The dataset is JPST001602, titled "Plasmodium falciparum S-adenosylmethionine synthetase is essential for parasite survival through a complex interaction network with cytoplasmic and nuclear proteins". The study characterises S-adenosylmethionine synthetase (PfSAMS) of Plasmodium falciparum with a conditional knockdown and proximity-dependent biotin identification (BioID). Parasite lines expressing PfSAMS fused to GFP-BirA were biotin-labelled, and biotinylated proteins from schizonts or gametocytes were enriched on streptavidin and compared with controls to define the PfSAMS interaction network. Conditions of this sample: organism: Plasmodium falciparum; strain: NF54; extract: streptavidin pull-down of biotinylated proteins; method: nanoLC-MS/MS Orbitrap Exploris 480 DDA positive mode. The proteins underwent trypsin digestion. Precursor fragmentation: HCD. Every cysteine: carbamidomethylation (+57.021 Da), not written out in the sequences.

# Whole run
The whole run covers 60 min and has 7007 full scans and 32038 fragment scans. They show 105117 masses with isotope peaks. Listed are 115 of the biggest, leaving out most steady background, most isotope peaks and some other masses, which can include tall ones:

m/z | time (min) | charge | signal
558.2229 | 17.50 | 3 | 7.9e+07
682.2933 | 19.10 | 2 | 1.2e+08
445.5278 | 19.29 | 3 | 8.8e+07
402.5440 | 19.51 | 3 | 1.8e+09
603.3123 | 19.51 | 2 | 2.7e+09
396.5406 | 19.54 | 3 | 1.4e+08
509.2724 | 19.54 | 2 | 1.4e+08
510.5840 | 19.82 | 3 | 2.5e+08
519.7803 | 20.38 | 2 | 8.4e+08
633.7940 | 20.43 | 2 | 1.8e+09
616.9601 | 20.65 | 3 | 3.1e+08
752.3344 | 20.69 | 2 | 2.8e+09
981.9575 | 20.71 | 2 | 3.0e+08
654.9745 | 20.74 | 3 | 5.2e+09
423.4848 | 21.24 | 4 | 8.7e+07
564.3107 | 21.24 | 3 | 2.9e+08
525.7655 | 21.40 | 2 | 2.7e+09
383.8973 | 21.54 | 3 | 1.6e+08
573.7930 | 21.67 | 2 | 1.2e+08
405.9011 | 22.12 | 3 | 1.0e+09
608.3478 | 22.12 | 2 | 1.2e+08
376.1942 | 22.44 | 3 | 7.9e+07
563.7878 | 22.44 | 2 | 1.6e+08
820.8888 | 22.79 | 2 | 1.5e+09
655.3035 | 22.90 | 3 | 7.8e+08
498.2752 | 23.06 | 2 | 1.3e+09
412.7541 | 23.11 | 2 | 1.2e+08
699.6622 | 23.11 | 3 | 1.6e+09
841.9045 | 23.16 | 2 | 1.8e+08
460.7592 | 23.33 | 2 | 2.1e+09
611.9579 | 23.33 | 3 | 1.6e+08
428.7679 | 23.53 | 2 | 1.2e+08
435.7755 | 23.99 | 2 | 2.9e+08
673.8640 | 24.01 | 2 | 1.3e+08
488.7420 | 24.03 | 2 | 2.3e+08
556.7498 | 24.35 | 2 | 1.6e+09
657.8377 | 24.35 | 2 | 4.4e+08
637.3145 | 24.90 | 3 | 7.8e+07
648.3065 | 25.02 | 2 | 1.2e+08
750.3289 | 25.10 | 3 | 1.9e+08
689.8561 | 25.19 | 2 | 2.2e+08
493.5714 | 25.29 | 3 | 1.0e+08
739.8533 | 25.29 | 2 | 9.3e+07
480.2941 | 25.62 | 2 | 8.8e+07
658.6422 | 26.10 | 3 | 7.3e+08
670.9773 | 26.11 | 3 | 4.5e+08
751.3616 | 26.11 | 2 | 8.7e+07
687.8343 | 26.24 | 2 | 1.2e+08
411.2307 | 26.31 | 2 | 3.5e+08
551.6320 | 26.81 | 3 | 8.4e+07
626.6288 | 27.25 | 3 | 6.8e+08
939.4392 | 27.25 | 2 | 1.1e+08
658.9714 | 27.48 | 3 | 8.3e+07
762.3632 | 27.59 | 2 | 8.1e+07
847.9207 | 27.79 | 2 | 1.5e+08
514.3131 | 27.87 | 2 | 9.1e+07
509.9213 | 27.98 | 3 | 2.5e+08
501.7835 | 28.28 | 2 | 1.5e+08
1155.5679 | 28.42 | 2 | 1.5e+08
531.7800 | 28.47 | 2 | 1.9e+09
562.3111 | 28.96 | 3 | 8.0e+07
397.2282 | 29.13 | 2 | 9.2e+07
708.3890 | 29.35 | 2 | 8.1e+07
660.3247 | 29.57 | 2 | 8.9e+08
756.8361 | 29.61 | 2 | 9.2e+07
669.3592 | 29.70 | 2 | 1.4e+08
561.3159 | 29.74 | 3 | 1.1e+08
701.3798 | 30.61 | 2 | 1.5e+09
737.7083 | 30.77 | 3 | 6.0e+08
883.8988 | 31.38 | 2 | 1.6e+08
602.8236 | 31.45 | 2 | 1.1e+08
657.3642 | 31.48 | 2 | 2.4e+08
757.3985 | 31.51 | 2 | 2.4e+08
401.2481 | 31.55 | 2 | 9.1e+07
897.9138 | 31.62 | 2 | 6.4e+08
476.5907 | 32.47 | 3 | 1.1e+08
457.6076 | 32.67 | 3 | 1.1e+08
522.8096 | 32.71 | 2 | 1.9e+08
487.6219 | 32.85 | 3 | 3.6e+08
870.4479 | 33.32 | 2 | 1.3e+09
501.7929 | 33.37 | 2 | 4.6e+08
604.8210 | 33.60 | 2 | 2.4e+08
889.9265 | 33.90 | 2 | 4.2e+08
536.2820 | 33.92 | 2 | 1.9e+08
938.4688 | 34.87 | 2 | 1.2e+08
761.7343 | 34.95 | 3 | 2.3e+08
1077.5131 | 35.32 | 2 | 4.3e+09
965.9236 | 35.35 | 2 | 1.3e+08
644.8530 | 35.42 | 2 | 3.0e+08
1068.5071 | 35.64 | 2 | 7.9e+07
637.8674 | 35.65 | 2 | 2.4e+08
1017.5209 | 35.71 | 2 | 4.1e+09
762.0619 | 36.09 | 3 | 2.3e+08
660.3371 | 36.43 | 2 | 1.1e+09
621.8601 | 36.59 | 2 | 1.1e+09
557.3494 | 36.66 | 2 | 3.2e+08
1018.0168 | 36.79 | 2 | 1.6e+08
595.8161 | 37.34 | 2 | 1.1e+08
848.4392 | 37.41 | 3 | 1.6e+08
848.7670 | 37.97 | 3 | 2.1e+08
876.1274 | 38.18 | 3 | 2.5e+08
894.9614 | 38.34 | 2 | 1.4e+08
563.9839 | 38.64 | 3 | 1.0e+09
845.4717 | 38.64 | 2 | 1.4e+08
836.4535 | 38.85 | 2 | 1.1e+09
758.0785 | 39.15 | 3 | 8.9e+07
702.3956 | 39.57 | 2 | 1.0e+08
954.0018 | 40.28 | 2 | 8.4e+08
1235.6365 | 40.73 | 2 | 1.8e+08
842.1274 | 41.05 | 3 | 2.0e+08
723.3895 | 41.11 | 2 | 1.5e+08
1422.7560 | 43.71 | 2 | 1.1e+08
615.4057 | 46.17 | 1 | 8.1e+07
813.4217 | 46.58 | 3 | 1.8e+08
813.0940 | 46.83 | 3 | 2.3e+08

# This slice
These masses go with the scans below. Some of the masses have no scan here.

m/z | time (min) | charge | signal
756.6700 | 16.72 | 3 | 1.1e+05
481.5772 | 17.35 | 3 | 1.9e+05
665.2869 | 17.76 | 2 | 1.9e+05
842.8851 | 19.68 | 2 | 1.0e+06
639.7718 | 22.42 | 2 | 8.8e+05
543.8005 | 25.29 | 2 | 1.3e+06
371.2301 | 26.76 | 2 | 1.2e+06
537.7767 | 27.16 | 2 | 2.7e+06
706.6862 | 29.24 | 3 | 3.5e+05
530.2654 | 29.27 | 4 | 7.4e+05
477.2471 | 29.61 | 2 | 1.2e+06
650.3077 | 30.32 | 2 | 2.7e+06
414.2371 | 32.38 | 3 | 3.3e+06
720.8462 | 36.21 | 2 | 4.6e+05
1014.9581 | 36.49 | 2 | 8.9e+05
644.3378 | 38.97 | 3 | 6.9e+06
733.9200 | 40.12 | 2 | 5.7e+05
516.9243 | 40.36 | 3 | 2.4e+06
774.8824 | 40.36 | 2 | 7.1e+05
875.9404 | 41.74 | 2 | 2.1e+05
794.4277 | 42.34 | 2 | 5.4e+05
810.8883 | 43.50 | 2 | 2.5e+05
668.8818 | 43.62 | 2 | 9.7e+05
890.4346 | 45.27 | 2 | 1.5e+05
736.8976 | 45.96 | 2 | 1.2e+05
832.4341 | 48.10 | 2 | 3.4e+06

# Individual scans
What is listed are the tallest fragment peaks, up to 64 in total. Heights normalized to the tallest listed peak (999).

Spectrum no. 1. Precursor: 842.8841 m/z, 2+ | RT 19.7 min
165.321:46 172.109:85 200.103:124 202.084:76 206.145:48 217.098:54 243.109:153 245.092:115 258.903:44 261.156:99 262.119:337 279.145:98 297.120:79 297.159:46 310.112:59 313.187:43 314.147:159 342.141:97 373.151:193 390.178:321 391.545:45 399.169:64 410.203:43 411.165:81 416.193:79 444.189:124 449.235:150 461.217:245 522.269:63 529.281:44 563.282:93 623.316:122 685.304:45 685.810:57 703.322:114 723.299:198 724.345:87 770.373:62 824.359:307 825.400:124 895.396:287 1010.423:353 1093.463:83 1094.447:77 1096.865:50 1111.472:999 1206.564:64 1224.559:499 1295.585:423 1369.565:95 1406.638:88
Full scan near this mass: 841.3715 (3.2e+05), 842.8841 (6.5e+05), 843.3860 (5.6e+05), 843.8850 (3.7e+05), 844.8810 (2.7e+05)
Call: FNQALTDATCNSTNK
Conf.: very strong
Fragment assignments:
* 261.156 = y2+
* 449.235 = y4+
* 563.282 = y5+
* 824.359 = y7+
* 895.396 = y8+
* 1010.423 = y9+
* 1111.472 = y10+
* 1224.559 = y11+
* 1295.585 = y12+
* 262.119 = b2+
* 390.178 = b3+
* 461.217 = b4+
* 1093.463 = y10-H2O+
* 1094.447 = y10-NH3+
* 1406.638 = y13-NH3+
* 703.322 = y13-H2O++
* 245.092 = b2-NH3+
* 373.151 = b3-NH3+
* 444.189 = b4-NH3+
* 172.109 = int. QA-CO
* 200.103 = int. QA
* 202.084 = int. NS
* 243.109 = int. NQ
* 313.187 = int. QAL
* 314.147 = int. NQA

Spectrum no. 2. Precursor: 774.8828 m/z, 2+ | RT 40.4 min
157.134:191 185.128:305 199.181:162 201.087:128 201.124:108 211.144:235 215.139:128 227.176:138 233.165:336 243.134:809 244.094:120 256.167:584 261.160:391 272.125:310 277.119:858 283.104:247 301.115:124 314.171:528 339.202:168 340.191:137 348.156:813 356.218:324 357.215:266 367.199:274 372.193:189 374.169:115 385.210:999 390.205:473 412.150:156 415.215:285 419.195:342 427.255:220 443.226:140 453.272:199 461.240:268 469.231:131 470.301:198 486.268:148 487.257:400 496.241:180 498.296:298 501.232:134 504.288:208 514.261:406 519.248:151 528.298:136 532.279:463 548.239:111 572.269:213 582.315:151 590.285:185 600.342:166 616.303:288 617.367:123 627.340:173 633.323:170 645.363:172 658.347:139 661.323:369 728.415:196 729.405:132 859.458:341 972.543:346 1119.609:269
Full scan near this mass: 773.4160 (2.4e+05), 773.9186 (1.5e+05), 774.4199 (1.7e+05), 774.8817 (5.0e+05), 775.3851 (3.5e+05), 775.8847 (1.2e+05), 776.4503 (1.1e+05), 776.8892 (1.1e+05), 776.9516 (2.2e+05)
Call: EGNEFLMSILHMK
Conf.: strong
Fragment assignments:
* 415.215 = y3+
* 528.298 = y4+
* 728.415 = y6+
* 859.458 = y7+
* 972.543 = y8+
* 1119.609 = y9+
* 301.115 = b3+
* 283.104 = b3-H2O+
* 412.150 = b4-H2O+

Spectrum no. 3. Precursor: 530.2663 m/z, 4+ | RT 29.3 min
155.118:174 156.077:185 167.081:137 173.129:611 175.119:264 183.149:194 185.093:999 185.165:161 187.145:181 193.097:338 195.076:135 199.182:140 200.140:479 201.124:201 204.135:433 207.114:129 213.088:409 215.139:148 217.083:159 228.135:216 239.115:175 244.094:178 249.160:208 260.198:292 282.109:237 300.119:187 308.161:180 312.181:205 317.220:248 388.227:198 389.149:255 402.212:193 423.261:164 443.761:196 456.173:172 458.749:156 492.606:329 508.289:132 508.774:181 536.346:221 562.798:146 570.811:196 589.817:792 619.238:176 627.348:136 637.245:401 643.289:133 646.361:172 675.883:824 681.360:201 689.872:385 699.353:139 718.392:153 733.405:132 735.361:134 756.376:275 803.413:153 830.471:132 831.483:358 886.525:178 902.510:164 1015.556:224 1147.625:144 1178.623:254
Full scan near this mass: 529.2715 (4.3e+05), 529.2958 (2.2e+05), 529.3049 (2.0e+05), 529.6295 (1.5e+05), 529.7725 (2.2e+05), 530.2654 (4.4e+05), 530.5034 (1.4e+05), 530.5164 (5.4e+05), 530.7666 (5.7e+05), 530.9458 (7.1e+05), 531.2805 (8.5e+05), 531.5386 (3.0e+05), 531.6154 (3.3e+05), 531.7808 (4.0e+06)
Call: ETENYMPLTHHYATLLGK
Conf.: strong
Fragment assignments:
* 204.135 = y2+
* 317.220 = y3+
* 902.510 = y8+
* 570.811 = y10++
* 627.348 = y11++
* 675.883 = y12++
* 637.245 = b5+
* 213.088 = b2-H2O+
* 456.173 = b4-H2O+
* 619.238 = b5-H2O+

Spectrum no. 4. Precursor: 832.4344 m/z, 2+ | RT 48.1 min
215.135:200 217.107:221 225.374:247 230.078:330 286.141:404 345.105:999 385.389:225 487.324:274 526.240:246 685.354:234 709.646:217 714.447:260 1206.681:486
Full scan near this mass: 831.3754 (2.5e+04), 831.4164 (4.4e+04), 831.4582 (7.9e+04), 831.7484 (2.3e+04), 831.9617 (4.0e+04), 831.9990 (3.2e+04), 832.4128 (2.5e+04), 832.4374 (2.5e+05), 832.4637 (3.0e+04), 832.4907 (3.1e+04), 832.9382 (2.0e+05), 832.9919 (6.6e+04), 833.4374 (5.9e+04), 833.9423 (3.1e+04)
Call: DNDIYDTIVQLLNK
Conf.: strong
Fragment assignments:
* 487.324 = y4+
* 714.447 = y6+
* 1206.681 = y10+
* 230.078 = b2+
* 345.105 = b3+

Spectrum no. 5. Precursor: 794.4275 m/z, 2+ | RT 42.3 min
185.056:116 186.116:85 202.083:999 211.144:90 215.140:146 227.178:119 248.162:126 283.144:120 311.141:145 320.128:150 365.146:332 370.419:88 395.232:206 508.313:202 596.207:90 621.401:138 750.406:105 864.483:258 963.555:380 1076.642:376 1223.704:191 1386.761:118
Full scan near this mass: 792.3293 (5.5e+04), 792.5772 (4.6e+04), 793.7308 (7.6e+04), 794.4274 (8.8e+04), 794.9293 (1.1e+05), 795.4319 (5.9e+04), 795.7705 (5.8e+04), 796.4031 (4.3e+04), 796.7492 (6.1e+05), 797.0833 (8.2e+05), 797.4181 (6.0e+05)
Call: SNYFIVNELLFTK
Conf.: very strong
Fragment assignments:
* 248.162 = y2+
* 395.232 = y3+
* 508.313 = y4+
* 621.401 = y5+
* 864.483 = y7+
* 963.555 = y8+
* 1076.642 = y9+
* 1223.704 = y10+
* 1386.761 = y11+
* 202.083 = b2+
* 365.146 = b3+
* 185.056 = b2-NH3+
* 227.178 = int. LL
* 283.144 = int. YF-CO
* 311.141 = int. YF

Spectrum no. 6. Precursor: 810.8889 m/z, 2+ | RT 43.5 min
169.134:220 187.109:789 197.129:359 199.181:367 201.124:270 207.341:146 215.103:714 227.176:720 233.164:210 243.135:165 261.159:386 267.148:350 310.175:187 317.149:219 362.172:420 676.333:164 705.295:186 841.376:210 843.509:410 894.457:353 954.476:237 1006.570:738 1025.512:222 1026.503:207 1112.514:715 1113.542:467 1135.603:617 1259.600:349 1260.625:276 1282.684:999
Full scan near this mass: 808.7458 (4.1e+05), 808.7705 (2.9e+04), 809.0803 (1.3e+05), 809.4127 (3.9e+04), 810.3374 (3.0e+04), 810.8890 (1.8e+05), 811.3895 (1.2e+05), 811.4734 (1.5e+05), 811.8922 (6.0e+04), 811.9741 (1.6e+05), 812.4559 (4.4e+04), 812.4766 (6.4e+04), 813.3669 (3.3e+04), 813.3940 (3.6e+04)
Call: DVFFSMLENDIYK
Conf.: very strong
Fragment assignments:
* 310.175 = y2+
* 894.457 = y7+
* 1259.600 = y10+
* 215.103 = b2+
* 362.172 = b3+
* 187.109 = a2+

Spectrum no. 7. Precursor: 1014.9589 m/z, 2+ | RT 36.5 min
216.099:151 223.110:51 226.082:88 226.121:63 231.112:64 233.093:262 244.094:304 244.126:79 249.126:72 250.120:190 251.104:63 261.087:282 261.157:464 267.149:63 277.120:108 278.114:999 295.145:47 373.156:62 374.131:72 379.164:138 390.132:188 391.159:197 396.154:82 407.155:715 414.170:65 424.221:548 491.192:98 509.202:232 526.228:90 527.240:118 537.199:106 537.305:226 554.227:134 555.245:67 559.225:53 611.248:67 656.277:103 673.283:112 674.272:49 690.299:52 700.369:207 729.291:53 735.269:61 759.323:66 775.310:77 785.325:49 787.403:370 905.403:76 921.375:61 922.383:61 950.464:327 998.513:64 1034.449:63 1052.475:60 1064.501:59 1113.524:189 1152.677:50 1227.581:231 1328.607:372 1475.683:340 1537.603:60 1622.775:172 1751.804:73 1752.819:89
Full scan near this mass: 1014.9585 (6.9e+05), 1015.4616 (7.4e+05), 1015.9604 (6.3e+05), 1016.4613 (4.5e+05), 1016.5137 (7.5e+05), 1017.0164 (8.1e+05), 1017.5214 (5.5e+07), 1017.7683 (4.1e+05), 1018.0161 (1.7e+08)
Call: YNEFFTNYYSYIYNK
Conf.: very strong
Fragment assignments:
* 261.157 = y2+
* 424.221 = y3+
* 537.305 = y4+
* 700.369 = y5+
* 787.403 = y6+
* 950.464 = y7+
* 1113.524 = y8+
* 1227.581 = y9+
* 1328.607 = y10+
* 1475.683 = y11+
* 1622.775 = y12+
* 1751.804 = y13+
* 278.114 = b2+
* 407.155 = b3+
* 554.227 = b4+
* 244.126 = y2-NH3+
* 261.087 = b2-NH3+
* 390.132 = b3-NH3+
* 537.199 = b4-NH3+
* 785.325 = b6-NH3+
* 250.120 = a2+
* 379.164 = a3+
* 526.228 = a4+
* 216.099 = int. TN
* 223.110 = int. YS-CO
* 226.082 = int. NE-H2O
* 231.112 = int. FT-H2O
* 233.093 = int. YS-H2O
* 244.094 = int. NE
* 249.126 = int. FT
* 251.104 = int. YS
* 267.149 = int. FF-CO
* 277.120 = int. EF
* 295.145 = int. FF
* 391.159 = int. NEF
* 396.154 = int. YYS-H2O
* 414.170 = int. YYS
* 1752.819 = y13+ isotope

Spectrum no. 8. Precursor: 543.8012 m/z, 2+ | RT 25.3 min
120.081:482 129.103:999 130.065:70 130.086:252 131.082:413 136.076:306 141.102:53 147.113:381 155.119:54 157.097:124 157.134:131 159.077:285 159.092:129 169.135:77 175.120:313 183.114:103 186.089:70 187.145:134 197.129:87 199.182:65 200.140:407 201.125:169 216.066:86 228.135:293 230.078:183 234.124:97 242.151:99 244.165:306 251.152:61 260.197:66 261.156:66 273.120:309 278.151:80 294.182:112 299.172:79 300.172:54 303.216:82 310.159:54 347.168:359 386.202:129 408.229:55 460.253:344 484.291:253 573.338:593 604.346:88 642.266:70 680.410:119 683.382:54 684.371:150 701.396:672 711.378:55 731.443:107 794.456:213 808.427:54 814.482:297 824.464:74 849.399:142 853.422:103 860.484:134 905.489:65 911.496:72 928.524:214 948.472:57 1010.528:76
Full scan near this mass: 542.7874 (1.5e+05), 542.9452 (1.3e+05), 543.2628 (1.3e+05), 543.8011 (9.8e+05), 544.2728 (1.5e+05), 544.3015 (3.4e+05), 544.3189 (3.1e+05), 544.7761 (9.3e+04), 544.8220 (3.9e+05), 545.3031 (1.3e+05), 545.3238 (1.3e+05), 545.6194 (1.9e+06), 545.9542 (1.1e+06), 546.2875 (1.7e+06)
Call: SANLQLIGDR
Conf.: very strong
Fragment assignments:
* 175.120 = y1+
* 347.168 = y3+
* 460.253 = y4+
* 573.338 = y5+
* 701.396 = y6+
* 814.482 = y7+
* 928.524 = y8+
* 159.077 = b2+
* 273.120 = b3+
* 386.202 = b4+
* 683.382 = y6-H2O+
* 684.371 = y6-NH3+
* 911.496 = y8-NH3+
* 131.082 = a2+
* 299.172 = int. ANL

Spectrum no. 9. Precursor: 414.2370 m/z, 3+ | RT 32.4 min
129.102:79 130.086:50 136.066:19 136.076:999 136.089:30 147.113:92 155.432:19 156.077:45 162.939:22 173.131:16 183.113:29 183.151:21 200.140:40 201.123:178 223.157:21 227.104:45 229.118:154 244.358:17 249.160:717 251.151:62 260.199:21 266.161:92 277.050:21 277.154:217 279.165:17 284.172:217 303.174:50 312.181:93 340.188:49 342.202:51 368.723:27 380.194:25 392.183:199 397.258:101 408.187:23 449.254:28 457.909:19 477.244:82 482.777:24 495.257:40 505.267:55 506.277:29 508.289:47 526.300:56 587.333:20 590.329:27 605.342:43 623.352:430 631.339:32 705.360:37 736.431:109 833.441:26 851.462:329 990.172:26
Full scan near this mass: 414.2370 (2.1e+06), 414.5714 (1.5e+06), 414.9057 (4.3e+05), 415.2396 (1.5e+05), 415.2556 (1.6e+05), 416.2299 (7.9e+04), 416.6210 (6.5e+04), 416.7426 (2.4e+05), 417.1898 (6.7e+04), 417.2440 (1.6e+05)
Call: IYIDLPELHK
Conf.: very strong
Fragment assignments:
* 147.113 = y1+
* 284.172 = y2+
* 397.258 = y3+
* 526.300 = y4+
* 623.352 = y5+
* 312.181 = y5++
* 736.431 = y6+
* 368.723 = y6++
* 851.462 = y7+
* 482.777 = y8++
* 277.154 = b2+
* 505.267 = b4+
* 129.102 = y1-H2O+
* 130.086 = y1-NH3+
* 266.161 = y2-H2O+
* 508.289 = y4-H2O+
* 605.342 = y5-H2O+
* 303.174 = y5-H2O++
* 833.441 = y7-H2O+
* 249.160 = a2+
* 201.123 = int. ID-CO
* 223.157 = int. LH-CO
* 227.104 = int. PE
* 229.118 = int. ID
* 251.151 = int. LH
* 340.188 = int. LPE
* 342.202 = int. IDL
* 380.194 = int. ELH
* 392.183 = int. YID
* 477.244 = int. PELH
* 136.076 = immonium Y

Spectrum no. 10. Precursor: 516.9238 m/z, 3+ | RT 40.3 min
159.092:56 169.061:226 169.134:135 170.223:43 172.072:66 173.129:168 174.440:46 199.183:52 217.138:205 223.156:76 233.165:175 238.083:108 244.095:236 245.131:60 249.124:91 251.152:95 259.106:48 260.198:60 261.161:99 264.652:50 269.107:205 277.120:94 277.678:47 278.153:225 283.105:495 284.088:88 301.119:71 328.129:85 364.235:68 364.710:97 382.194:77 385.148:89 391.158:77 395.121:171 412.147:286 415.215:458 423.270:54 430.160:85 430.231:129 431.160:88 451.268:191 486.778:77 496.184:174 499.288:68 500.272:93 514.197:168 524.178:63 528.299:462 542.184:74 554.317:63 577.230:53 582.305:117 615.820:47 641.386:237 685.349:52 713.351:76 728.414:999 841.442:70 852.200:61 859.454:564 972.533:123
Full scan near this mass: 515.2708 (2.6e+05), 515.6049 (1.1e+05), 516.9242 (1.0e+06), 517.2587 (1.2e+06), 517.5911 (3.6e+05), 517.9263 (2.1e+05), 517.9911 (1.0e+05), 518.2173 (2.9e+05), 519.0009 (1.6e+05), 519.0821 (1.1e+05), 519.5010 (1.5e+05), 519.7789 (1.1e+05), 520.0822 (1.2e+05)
Same neutral mass as scan 2, in a different charge state and at about the same time. The peaks in common include scan 2's b3+, y3+, y4+, y6+, y7+ and y8+.
Call: EGNEFLMSILHMK
Conf.: very strong
Fragment assignments:
* 278.153 = y2+
* 415.215 = y3+
* 528.299 = y4+
* 264.652 = y4++
* 641.386 = y5+
* 728.414 = y6+
* 364.710 = y6++
* 859.454 = y7+
* 430.231 = y7++
* 972.533 = y8+
* 486.778 = y8++
* 301.119 = b3+
* 430.160 = b4+
* 577.230 = b5+
* 841.442 = y7-H2O+
* 615.820 = y10-H2O++
* 169.061 = b2-H2O+
* 283.105 = b3-H2O+
* 284.088 = b3-NH3+
* 412.147 = b4-H2O+
* 172.072 = int. GN
* 217.138 = int. LM-CO
* 223.156 = int. LH-CO
* 233.165 = int. FL-CO
* 244.095 = int. NE
* 245.131 = int. LM
* 249.124 = int. EF-CO
* 251.152 = int. LH
* 259.106 = int. EF-H2O
* 261.161 = int. FL
* 269.107 = int. HM
* 277.120 = int. EF
* 364.235 = int. ILH
* 382.194 = int. LHM
* 451.268 = int. SILH

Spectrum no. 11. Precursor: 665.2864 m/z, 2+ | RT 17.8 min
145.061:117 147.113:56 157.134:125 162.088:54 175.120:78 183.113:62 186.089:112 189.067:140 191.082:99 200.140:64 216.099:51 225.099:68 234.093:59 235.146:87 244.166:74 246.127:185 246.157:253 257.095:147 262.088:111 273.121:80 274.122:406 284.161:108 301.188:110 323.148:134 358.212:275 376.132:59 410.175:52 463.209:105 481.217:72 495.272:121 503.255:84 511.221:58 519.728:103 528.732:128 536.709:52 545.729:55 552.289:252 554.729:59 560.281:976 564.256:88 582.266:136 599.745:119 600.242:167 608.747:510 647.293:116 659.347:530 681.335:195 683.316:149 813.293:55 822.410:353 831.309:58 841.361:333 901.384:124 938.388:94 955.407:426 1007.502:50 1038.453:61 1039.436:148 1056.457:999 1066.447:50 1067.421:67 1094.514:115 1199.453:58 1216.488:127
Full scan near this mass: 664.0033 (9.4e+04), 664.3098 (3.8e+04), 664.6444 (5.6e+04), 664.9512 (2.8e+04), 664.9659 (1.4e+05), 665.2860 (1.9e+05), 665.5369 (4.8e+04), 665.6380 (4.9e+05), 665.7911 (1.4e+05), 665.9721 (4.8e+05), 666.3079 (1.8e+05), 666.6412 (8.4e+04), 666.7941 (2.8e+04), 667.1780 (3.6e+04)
Call: ICTNCEGHGGPK
Conf.: strong
Fragment assignments:
* 147.113 = y1+
* 244.166 = y2+
* 301.188 = y3+
* 358.212 = y4+
* 495.272 = y5+
* 552.289 = y6+
* 681.335 = y7+
* 841.361 = y8+
* 955.407 = y9+
* 1056.457 = y10+
* 528.732 = y10++
* 1216.488 = y11+
* 608.747 = y11++
* 274.122 = b2+
* 284.161 = y3-NH3+
* 938.388 = y9-NH3+
* 1038.453 = y10-H2O+
* 1039.436 = y10-NH3+
* 519.728 = y10-H2O++
* 1199.453 = y11-NH3+
* 599.745 = y11-H2O++
* 246.127 = a2+
* 216.099 = int. TN
* 234.093 = int. CT-CO
* 262.088 = int. CT
* 376.132 = int. CTN
* 600.242 = y11-H2O++ isotope

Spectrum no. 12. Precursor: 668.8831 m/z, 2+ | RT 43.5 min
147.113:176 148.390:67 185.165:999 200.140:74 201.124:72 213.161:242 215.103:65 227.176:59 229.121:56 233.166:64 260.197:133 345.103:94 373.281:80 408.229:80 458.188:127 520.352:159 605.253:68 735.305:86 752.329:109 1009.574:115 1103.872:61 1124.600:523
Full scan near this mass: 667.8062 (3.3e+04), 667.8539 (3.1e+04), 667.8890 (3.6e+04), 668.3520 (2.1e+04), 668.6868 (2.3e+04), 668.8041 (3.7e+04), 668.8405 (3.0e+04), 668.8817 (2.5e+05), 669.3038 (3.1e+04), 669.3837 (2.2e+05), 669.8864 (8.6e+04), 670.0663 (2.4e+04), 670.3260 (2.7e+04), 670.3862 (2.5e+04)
Call: LVDDNIFFILK
Conf.: very strong
Fragment assignments:
* 147.113 = y1+
* 260.197 = y2+
* 373.281 = y3+
* 520.352 = y4+
* 1009.574 = y8+
* 1124.600 = y9+
* 213.161 = b2+
* 185.165 = a2+
* 215.103 = int. VD
* 227.176 = int. IL
* 345.103 = int. DDN
* 408.229 = int. IFF
* 458.188 = int. DDNI

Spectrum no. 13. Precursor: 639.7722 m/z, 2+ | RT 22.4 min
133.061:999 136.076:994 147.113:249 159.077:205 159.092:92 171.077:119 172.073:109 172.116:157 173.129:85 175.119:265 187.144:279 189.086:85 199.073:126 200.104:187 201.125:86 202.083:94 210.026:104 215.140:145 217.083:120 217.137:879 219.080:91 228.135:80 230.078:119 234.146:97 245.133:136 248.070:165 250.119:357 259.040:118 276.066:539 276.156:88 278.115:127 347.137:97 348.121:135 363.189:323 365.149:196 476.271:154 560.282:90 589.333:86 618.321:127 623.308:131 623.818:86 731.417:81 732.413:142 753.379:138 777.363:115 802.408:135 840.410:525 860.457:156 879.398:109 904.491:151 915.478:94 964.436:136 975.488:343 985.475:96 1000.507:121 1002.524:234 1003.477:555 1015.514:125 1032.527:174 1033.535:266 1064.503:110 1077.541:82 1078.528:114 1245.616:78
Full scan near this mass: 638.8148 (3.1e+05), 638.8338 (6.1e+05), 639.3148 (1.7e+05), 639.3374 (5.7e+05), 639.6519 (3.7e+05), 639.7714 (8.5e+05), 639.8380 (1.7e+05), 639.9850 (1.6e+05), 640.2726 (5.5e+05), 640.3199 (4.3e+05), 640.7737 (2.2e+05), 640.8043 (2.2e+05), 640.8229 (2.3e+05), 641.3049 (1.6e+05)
Call: DCYSNYLSEK
Conf.: very strong
Fragment assignments:
* 147.113 = y1+
* 276.156 = y2+
* 363.189 = y3+
* 476.271 = y4+
* 753.379 = y6+
* 840.410 = y7+
* 1003.477 = y8+
* 276.066 = b2+
* 248.070 = a2+
* 347.137 = int. YSN-H2O
* 365.149 = int. YSN
* 136.076 = immonium Y

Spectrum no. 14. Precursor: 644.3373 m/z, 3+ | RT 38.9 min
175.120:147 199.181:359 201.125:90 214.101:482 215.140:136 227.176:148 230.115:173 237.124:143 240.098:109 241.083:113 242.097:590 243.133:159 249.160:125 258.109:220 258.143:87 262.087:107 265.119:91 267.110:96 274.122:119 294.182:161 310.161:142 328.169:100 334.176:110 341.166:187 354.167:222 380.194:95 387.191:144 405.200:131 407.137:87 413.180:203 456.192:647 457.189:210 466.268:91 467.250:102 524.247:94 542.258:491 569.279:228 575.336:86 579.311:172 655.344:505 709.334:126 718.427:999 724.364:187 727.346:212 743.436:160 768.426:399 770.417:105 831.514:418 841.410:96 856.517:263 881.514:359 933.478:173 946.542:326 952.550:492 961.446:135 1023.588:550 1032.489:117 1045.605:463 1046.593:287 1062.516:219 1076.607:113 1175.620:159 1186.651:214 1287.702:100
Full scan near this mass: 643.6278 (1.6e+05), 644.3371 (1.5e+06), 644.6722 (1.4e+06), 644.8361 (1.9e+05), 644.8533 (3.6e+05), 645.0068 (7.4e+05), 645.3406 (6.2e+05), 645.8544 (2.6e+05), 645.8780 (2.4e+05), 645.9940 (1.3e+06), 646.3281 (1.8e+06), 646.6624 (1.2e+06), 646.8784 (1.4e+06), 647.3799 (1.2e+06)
Call: QELLCTYAALILHEEK
Conf.: very strong
Fragment assignments:
* 405.200 = y3+
* 542.258 = y4+
* 655.344 = y5+
* 768.426 = y6+
* 881.514 = y7+
* 952.550 = y8+
* 1023.588 = y9+
* 1186.651 = y10+
* 1287.702 = y11+
* 724.364 = y12++
* 258.109 = b2+
* 258.143 = y2-H2O+
* 387.191 = y3-H2O+
* 524.247 = y4-H2O+
* 240.098 = b2-H2O+
* 241.083 = b2-NH3+
* 354.167 = b3-NH3+
* 466.268 = b4-H2O+
* 467.250 = b4-NH3+
* 727.346 = b6-H2O+
* 961.446 = b8-H2O+
* 1032.489 = b9-H2O+
* 230.115 = a2+
* 380.194 = int. LHE

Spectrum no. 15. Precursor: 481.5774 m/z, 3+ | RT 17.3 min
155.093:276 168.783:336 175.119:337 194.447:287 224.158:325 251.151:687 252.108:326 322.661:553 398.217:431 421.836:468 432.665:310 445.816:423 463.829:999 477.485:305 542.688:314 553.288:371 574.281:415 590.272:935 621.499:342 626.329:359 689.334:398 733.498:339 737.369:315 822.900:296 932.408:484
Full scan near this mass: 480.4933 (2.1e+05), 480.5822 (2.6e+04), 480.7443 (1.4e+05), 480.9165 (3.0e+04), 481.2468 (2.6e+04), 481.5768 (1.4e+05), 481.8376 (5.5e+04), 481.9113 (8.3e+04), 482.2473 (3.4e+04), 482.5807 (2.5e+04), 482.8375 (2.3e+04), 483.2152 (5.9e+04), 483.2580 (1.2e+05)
Call: (pyro)-QNIHNVQDIHNK
Conf.: strong
Fragment assignments:
* 398.217 = y3+
* 626.329 = y5+
* 590.272 = b5+
* 689.334 = b6+
* 737.369 = y6-NH3+

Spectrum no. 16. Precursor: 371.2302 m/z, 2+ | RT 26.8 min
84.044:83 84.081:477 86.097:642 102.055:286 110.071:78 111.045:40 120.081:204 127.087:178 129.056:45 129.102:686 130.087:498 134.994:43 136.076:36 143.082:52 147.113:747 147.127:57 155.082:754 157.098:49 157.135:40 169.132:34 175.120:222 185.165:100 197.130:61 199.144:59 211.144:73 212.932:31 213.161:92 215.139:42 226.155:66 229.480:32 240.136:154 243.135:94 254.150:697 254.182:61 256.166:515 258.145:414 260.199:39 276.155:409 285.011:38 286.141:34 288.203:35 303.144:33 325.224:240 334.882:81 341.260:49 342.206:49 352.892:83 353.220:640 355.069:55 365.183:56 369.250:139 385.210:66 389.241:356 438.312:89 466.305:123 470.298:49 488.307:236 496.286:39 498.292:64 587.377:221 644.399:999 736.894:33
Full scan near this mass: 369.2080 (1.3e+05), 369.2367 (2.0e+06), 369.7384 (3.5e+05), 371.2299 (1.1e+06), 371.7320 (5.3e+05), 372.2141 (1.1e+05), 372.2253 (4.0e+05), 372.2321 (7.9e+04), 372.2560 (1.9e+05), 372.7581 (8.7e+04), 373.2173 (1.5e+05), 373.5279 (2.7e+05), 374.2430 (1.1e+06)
Call: PGVVIEK
Conf.: very strong
Fragment assignments:
* 147.113 = y1+
* 276.155 = y2+
* 389.241 = y3+
* 488.307 = y4+
* 587.377 = y5+
* 644.399 = y6+
* 155.082 = b2+
* 254.150 = b3+
* 353.220 = b4+
* 466.305 = b5+
* 129.102 = y1-H2O+
* 130.087 = y1-NH3+
* 258.145 = y2-H2O+
* 470.298 = y4-H2O+
* 127.087 = a2+
* 226.155 = a3+
* 325.224 = a4+
* 438.312 = a5+
* 157.098 = int. GV
* 185.165 = int. VI-CO
* 199.144 = int. VV
* 213.161 = int. VI
* 215.139 = int. IE-CO
* 243.135 = int. IE
* 256.166 = int. GVV
* 342.206 = int. VIE
* 369.250 = int. GVVI
* 84.044 = immonium E-H2O
* 84.081 = immonium K-NH3
* 86.097 = immonium L/I
* 102.055 = immonium E

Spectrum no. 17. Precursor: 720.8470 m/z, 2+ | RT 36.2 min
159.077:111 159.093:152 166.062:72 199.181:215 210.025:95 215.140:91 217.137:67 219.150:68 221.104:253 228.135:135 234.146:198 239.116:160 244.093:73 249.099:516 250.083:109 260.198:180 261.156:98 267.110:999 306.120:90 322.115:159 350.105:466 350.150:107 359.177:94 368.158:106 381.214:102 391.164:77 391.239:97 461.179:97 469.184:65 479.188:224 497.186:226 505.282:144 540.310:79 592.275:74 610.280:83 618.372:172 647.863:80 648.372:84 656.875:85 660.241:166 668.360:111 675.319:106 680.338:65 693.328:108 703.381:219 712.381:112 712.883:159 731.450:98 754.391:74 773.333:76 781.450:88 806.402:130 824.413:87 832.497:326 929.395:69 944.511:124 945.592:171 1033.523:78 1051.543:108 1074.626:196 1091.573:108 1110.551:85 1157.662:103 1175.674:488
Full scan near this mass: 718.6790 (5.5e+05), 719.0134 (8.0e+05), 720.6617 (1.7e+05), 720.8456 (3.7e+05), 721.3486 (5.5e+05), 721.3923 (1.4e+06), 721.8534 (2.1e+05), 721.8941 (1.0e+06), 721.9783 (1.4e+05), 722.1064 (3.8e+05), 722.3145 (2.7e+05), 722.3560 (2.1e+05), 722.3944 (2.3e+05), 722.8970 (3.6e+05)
Call: DN(-nh3)HFYISSIFSK
Conf.: moderate
Fragment assignments:
* 234.146 = y2+
* 381.214 = y3+
* 668.360 = y6+
* 781.450 = y7+
* 944.511 = y8+
* 1091.573 = y9+
* 350.105 = b3+
* 497.186 = b4+
* 660.241 = b5+
* 773.333 = b6+
* 929.395 = b8-H2O+
* 322.115 = a3+
* 469.184 = a4+

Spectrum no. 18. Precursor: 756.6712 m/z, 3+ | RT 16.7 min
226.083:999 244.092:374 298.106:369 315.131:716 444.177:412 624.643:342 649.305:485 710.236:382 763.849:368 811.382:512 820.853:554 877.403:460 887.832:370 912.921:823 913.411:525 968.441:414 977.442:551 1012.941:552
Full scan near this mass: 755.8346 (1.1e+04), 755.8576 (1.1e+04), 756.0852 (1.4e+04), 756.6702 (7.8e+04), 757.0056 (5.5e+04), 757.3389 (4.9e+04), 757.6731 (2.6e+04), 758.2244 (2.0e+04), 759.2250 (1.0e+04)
Call: (ac)-SNAEALNDNKNDEDEYKEK
Conf.: strong
Fragment assignments:
* 811.382 = y6+
* 649.305 = y10++
* 763.849 = y12++
* 820.853 = y13++
* 877.403 = y14++
* 912.921 = y15++
* 977.442 = y16++
* 1012.941 = y17++
* 244.092 = b2+
* 315.131 = b3+
* 444.177 = b4+
* 968.441 = y16-H2O++
* 226.083 = b2-H2O+
* 298.106 = b3-NH3+

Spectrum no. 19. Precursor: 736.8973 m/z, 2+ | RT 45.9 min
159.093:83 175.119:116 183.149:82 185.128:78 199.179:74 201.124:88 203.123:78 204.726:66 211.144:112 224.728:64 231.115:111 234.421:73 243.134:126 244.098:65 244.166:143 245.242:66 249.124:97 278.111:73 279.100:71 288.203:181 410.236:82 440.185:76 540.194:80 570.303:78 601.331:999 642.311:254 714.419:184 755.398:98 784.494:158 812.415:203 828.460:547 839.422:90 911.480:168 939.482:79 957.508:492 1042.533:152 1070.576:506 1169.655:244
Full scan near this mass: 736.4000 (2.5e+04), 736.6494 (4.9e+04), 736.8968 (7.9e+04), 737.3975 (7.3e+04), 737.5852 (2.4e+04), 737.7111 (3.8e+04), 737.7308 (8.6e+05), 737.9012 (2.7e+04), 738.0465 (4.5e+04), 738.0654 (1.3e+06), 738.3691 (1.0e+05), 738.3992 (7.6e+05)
Call: GVM(ox)VLENIPSELR
Conf.: very strong
Fragment assignments:
* 175.119 = y1+
* 288.203 = y2+
* 601.331 = y5+
* 714.419 = y6+
* 828.460 = y7+
* 957.508 = y8+
* 1070.576 = y9+
* 1169.655 = y10+
* 939.482 = y8-H2O+
* 183.149 = int. IP-CO
* 211.144 = int. IP
* 243.134 = int. LE

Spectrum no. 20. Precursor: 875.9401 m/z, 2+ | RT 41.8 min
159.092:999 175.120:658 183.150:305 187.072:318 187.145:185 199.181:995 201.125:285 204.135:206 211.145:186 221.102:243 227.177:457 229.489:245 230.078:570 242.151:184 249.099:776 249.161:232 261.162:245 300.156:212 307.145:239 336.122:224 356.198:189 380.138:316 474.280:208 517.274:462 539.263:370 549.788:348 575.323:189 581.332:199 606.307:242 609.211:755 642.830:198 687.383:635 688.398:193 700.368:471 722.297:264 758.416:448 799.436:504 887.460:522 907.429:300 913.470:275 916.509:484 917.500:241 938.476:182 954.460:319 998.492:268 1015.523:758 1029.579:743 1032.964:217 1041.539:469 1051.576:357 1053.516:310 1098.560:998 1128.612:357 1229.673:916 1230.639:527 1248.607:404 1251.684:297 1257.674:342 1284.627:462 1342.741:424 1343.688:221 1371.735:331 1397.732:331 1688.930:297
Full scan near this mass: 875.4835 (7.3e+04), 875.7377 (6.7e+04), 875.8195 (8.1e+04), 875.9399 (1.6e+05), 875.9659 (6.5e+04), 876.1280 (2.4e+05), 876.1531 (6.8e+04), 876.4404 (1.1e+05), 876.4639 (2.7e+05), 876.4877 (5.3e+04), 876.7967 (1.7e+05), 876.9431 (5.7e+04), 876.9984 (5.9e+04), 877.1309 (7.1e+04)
Call: (pyro)-QHMNDLLNNITLWR
Conf.: very strong
Fragment assignments:
* 175.120 = y1+
* 474.280 = y3+
* 575.323 = y4+
* 916.509 = y7+
* 1029.579 = y8+
* 1257.674 = y10+
* 1371.735 = y11+
* 249.099 = b2+
* 380.138 = b3+
* 609.211 = b5+
* 722.297 = b6+
* 221.102 = a2+
* 159.092 = immonium W
Looks chimeric with: RVEESVVNQGWITLQEAGINLDR, 3+, precursor 876.13. Ions: y4+ 517.274, y7+ 758.416, y8+ 887.460, b8+ 913.470, b11+ 1284.627

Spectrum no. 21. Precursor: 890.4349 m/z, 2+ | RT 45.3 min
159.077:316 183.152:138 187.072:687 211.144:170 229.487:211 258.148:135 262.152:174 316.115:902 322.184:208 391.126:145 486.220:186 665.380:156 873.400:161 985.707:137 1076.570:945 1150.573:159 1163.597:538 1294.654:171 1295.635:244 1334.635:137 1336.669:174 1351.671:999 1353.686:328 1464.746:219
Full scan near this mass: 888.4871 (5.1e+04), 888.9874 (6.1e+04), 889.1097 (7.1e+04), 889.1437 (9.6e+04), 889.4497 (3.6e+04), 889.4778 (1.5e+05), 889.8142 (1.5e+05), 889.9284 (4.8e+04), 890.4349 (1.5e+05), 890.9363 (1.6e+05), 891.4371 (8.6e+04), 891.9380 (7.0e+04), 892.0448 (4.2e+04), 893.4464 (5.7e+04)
Call: DAEIGMSPWQVMLFR
Conf.: very strong
Fragment assignments:
* 322.184 = y2+
* 665.380 = y5+
* 1076.570 = y8+
* 1163.597 = y9+
* 1294.654 = y10+
* 1351.671 = y11+
* 1464.746 = y12+
* 187.072 = b2+
* 316.115 = b3+
* 486.220 = b5+
* 1334.635 = y11-NH3+
* 159.077 = a2+

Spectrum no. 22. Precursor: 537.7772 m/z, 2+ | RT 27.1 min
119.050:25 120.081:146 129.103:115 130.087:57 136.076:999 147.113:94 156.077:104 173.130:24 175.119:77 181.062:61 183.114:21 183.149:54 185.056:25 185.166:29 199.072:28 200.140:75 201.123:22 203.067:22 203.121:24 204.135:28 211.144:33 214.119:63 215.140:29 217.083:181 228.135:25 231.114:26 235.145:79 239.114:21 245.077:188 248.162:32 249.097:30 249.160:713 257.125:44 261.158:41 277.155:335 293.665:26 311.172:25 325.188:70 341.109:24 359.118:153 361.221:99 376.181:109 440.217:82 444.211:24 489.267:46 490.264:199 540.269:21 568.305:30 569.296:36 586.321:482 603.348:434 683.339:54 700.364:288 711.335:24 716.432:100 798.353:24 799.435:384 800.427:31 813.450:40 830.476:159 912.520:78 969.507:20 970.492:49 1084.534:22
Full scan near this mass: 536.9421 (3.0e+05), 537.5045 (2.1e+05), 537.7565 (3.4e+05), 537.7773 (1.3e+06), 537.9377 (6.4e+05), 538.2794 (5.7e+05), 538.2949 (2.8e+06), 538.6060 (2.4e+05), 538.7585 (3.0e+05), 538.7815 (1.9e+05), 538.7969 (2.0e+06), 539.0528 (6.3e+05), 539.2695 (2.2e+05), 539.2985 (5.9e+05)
Call: DENILESVR
Conf.: very strong
Fragment assignments:
* 175.119 = y1+
* 361.221 = y3+
* 490.264 = y4+
* 603.348 = y5+
* 716.432 = y6+
* 830.476 = y7+
* 245.077 = b2+
* 359.118 = b3+
* 586.321 = y5-NH3+
* 293.665 = y5-NH3++
* 813.450 = y7-NH3+
* 341.109 = b3-H2O+
* 217.083 = a2+

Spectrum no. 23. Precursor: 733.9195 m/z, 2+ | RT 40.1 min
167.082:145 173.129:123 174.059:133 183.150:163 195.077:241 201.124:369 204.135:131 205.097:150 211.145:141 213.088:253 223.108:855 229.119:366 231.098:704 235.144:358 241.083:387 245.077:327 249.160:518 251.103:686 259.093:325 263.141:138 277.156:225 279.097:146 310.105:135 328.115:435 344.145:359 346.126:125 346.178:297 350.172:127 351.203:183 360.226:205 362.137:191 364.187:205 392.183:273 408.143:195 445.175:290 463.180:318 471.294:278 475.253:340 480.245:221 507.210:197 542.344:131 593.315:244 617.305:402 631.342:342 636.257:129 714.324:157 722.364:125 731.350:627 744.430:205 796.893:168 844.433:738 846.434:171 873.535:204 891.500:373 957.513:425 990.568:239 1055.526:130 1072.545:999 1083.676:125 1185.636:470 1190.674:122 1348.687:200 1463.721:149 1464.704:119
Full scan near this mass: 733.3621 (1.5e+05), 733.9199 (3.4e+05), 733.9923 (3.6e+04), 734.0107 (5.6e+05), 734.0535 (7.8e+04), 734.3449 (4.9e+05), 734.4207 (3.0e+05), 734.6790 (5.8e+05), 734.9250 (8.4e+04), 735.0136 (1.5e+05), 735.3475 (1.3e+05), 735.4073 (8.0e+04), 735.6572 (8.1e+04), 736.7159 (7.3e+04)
Call: LYSIVFLGVN(deam)GVGK
Conf.: very strong
Fragment assignments:
* 204.135 = y2+
* 360.226 = y4+
* 475.253 = y5+
* 631.342 = y7+
* 744.430 = y8+
* 891.500 = y9+
* 990.568 = y10+
* 1190.674 = y12+
* 277.156 = b2+
* 364.187 = b3+
* 346.178 = b3-H2O+
* 249.160 = a2+

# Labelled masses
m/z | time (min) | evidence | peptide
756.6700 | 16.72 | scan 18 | (ac)-SNAEALNDNKNDEDEYKEK
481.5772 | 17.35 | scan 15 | (pyro)-QNIHNVQDIHNK
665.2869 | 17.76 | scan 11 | ICTNCEGHGGPK
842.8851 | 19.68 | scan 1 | FNQALTDATCNSTNK
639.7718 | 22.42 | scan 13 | DCYSNYLSEK
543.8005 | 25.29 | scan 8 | SANLQLIGDR
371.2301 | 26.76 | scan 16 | PGVVIEK
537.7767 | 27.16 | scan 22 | DENILESVR
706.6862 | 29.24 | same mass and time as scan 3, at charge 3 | ETENYMPLTHHYATLLGK
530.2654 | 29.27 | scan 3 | ETENYMPLTHHYATLLGK
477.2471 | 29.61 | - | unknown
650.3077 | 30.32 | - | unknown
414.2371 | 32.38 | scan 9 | IYIDLPELHK
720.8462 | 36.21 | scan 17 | DN(-nh3)HFYISSIFSK (uncertain)
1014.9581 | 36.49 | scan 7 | YNEFFTNYYSYIYNK
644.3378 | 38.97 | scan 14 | QELLCTYAALILHEEK
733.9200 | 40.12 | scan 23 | LYSIVFLGVN(deam)GVGK
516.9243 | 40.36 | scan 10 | EGNEFLMSILHMK
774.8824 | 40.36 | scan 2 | EGNEFLMSILHMK
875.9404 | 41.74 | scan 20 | (pyro)-QHMNDLLNNITLWR
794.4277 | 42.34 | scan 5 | SNYFIVNELLFTK
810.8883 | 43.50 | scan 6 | DVFFSMLENDIYK
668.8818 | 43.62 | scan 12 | LVDDNIFFILK
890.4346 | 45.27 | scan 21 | DAEIGMSPWQVMLFR
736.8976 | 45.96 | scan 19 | GVM(ox)VLENIPSELR
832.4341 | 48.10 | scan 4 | DNDIYDTIVQLLNK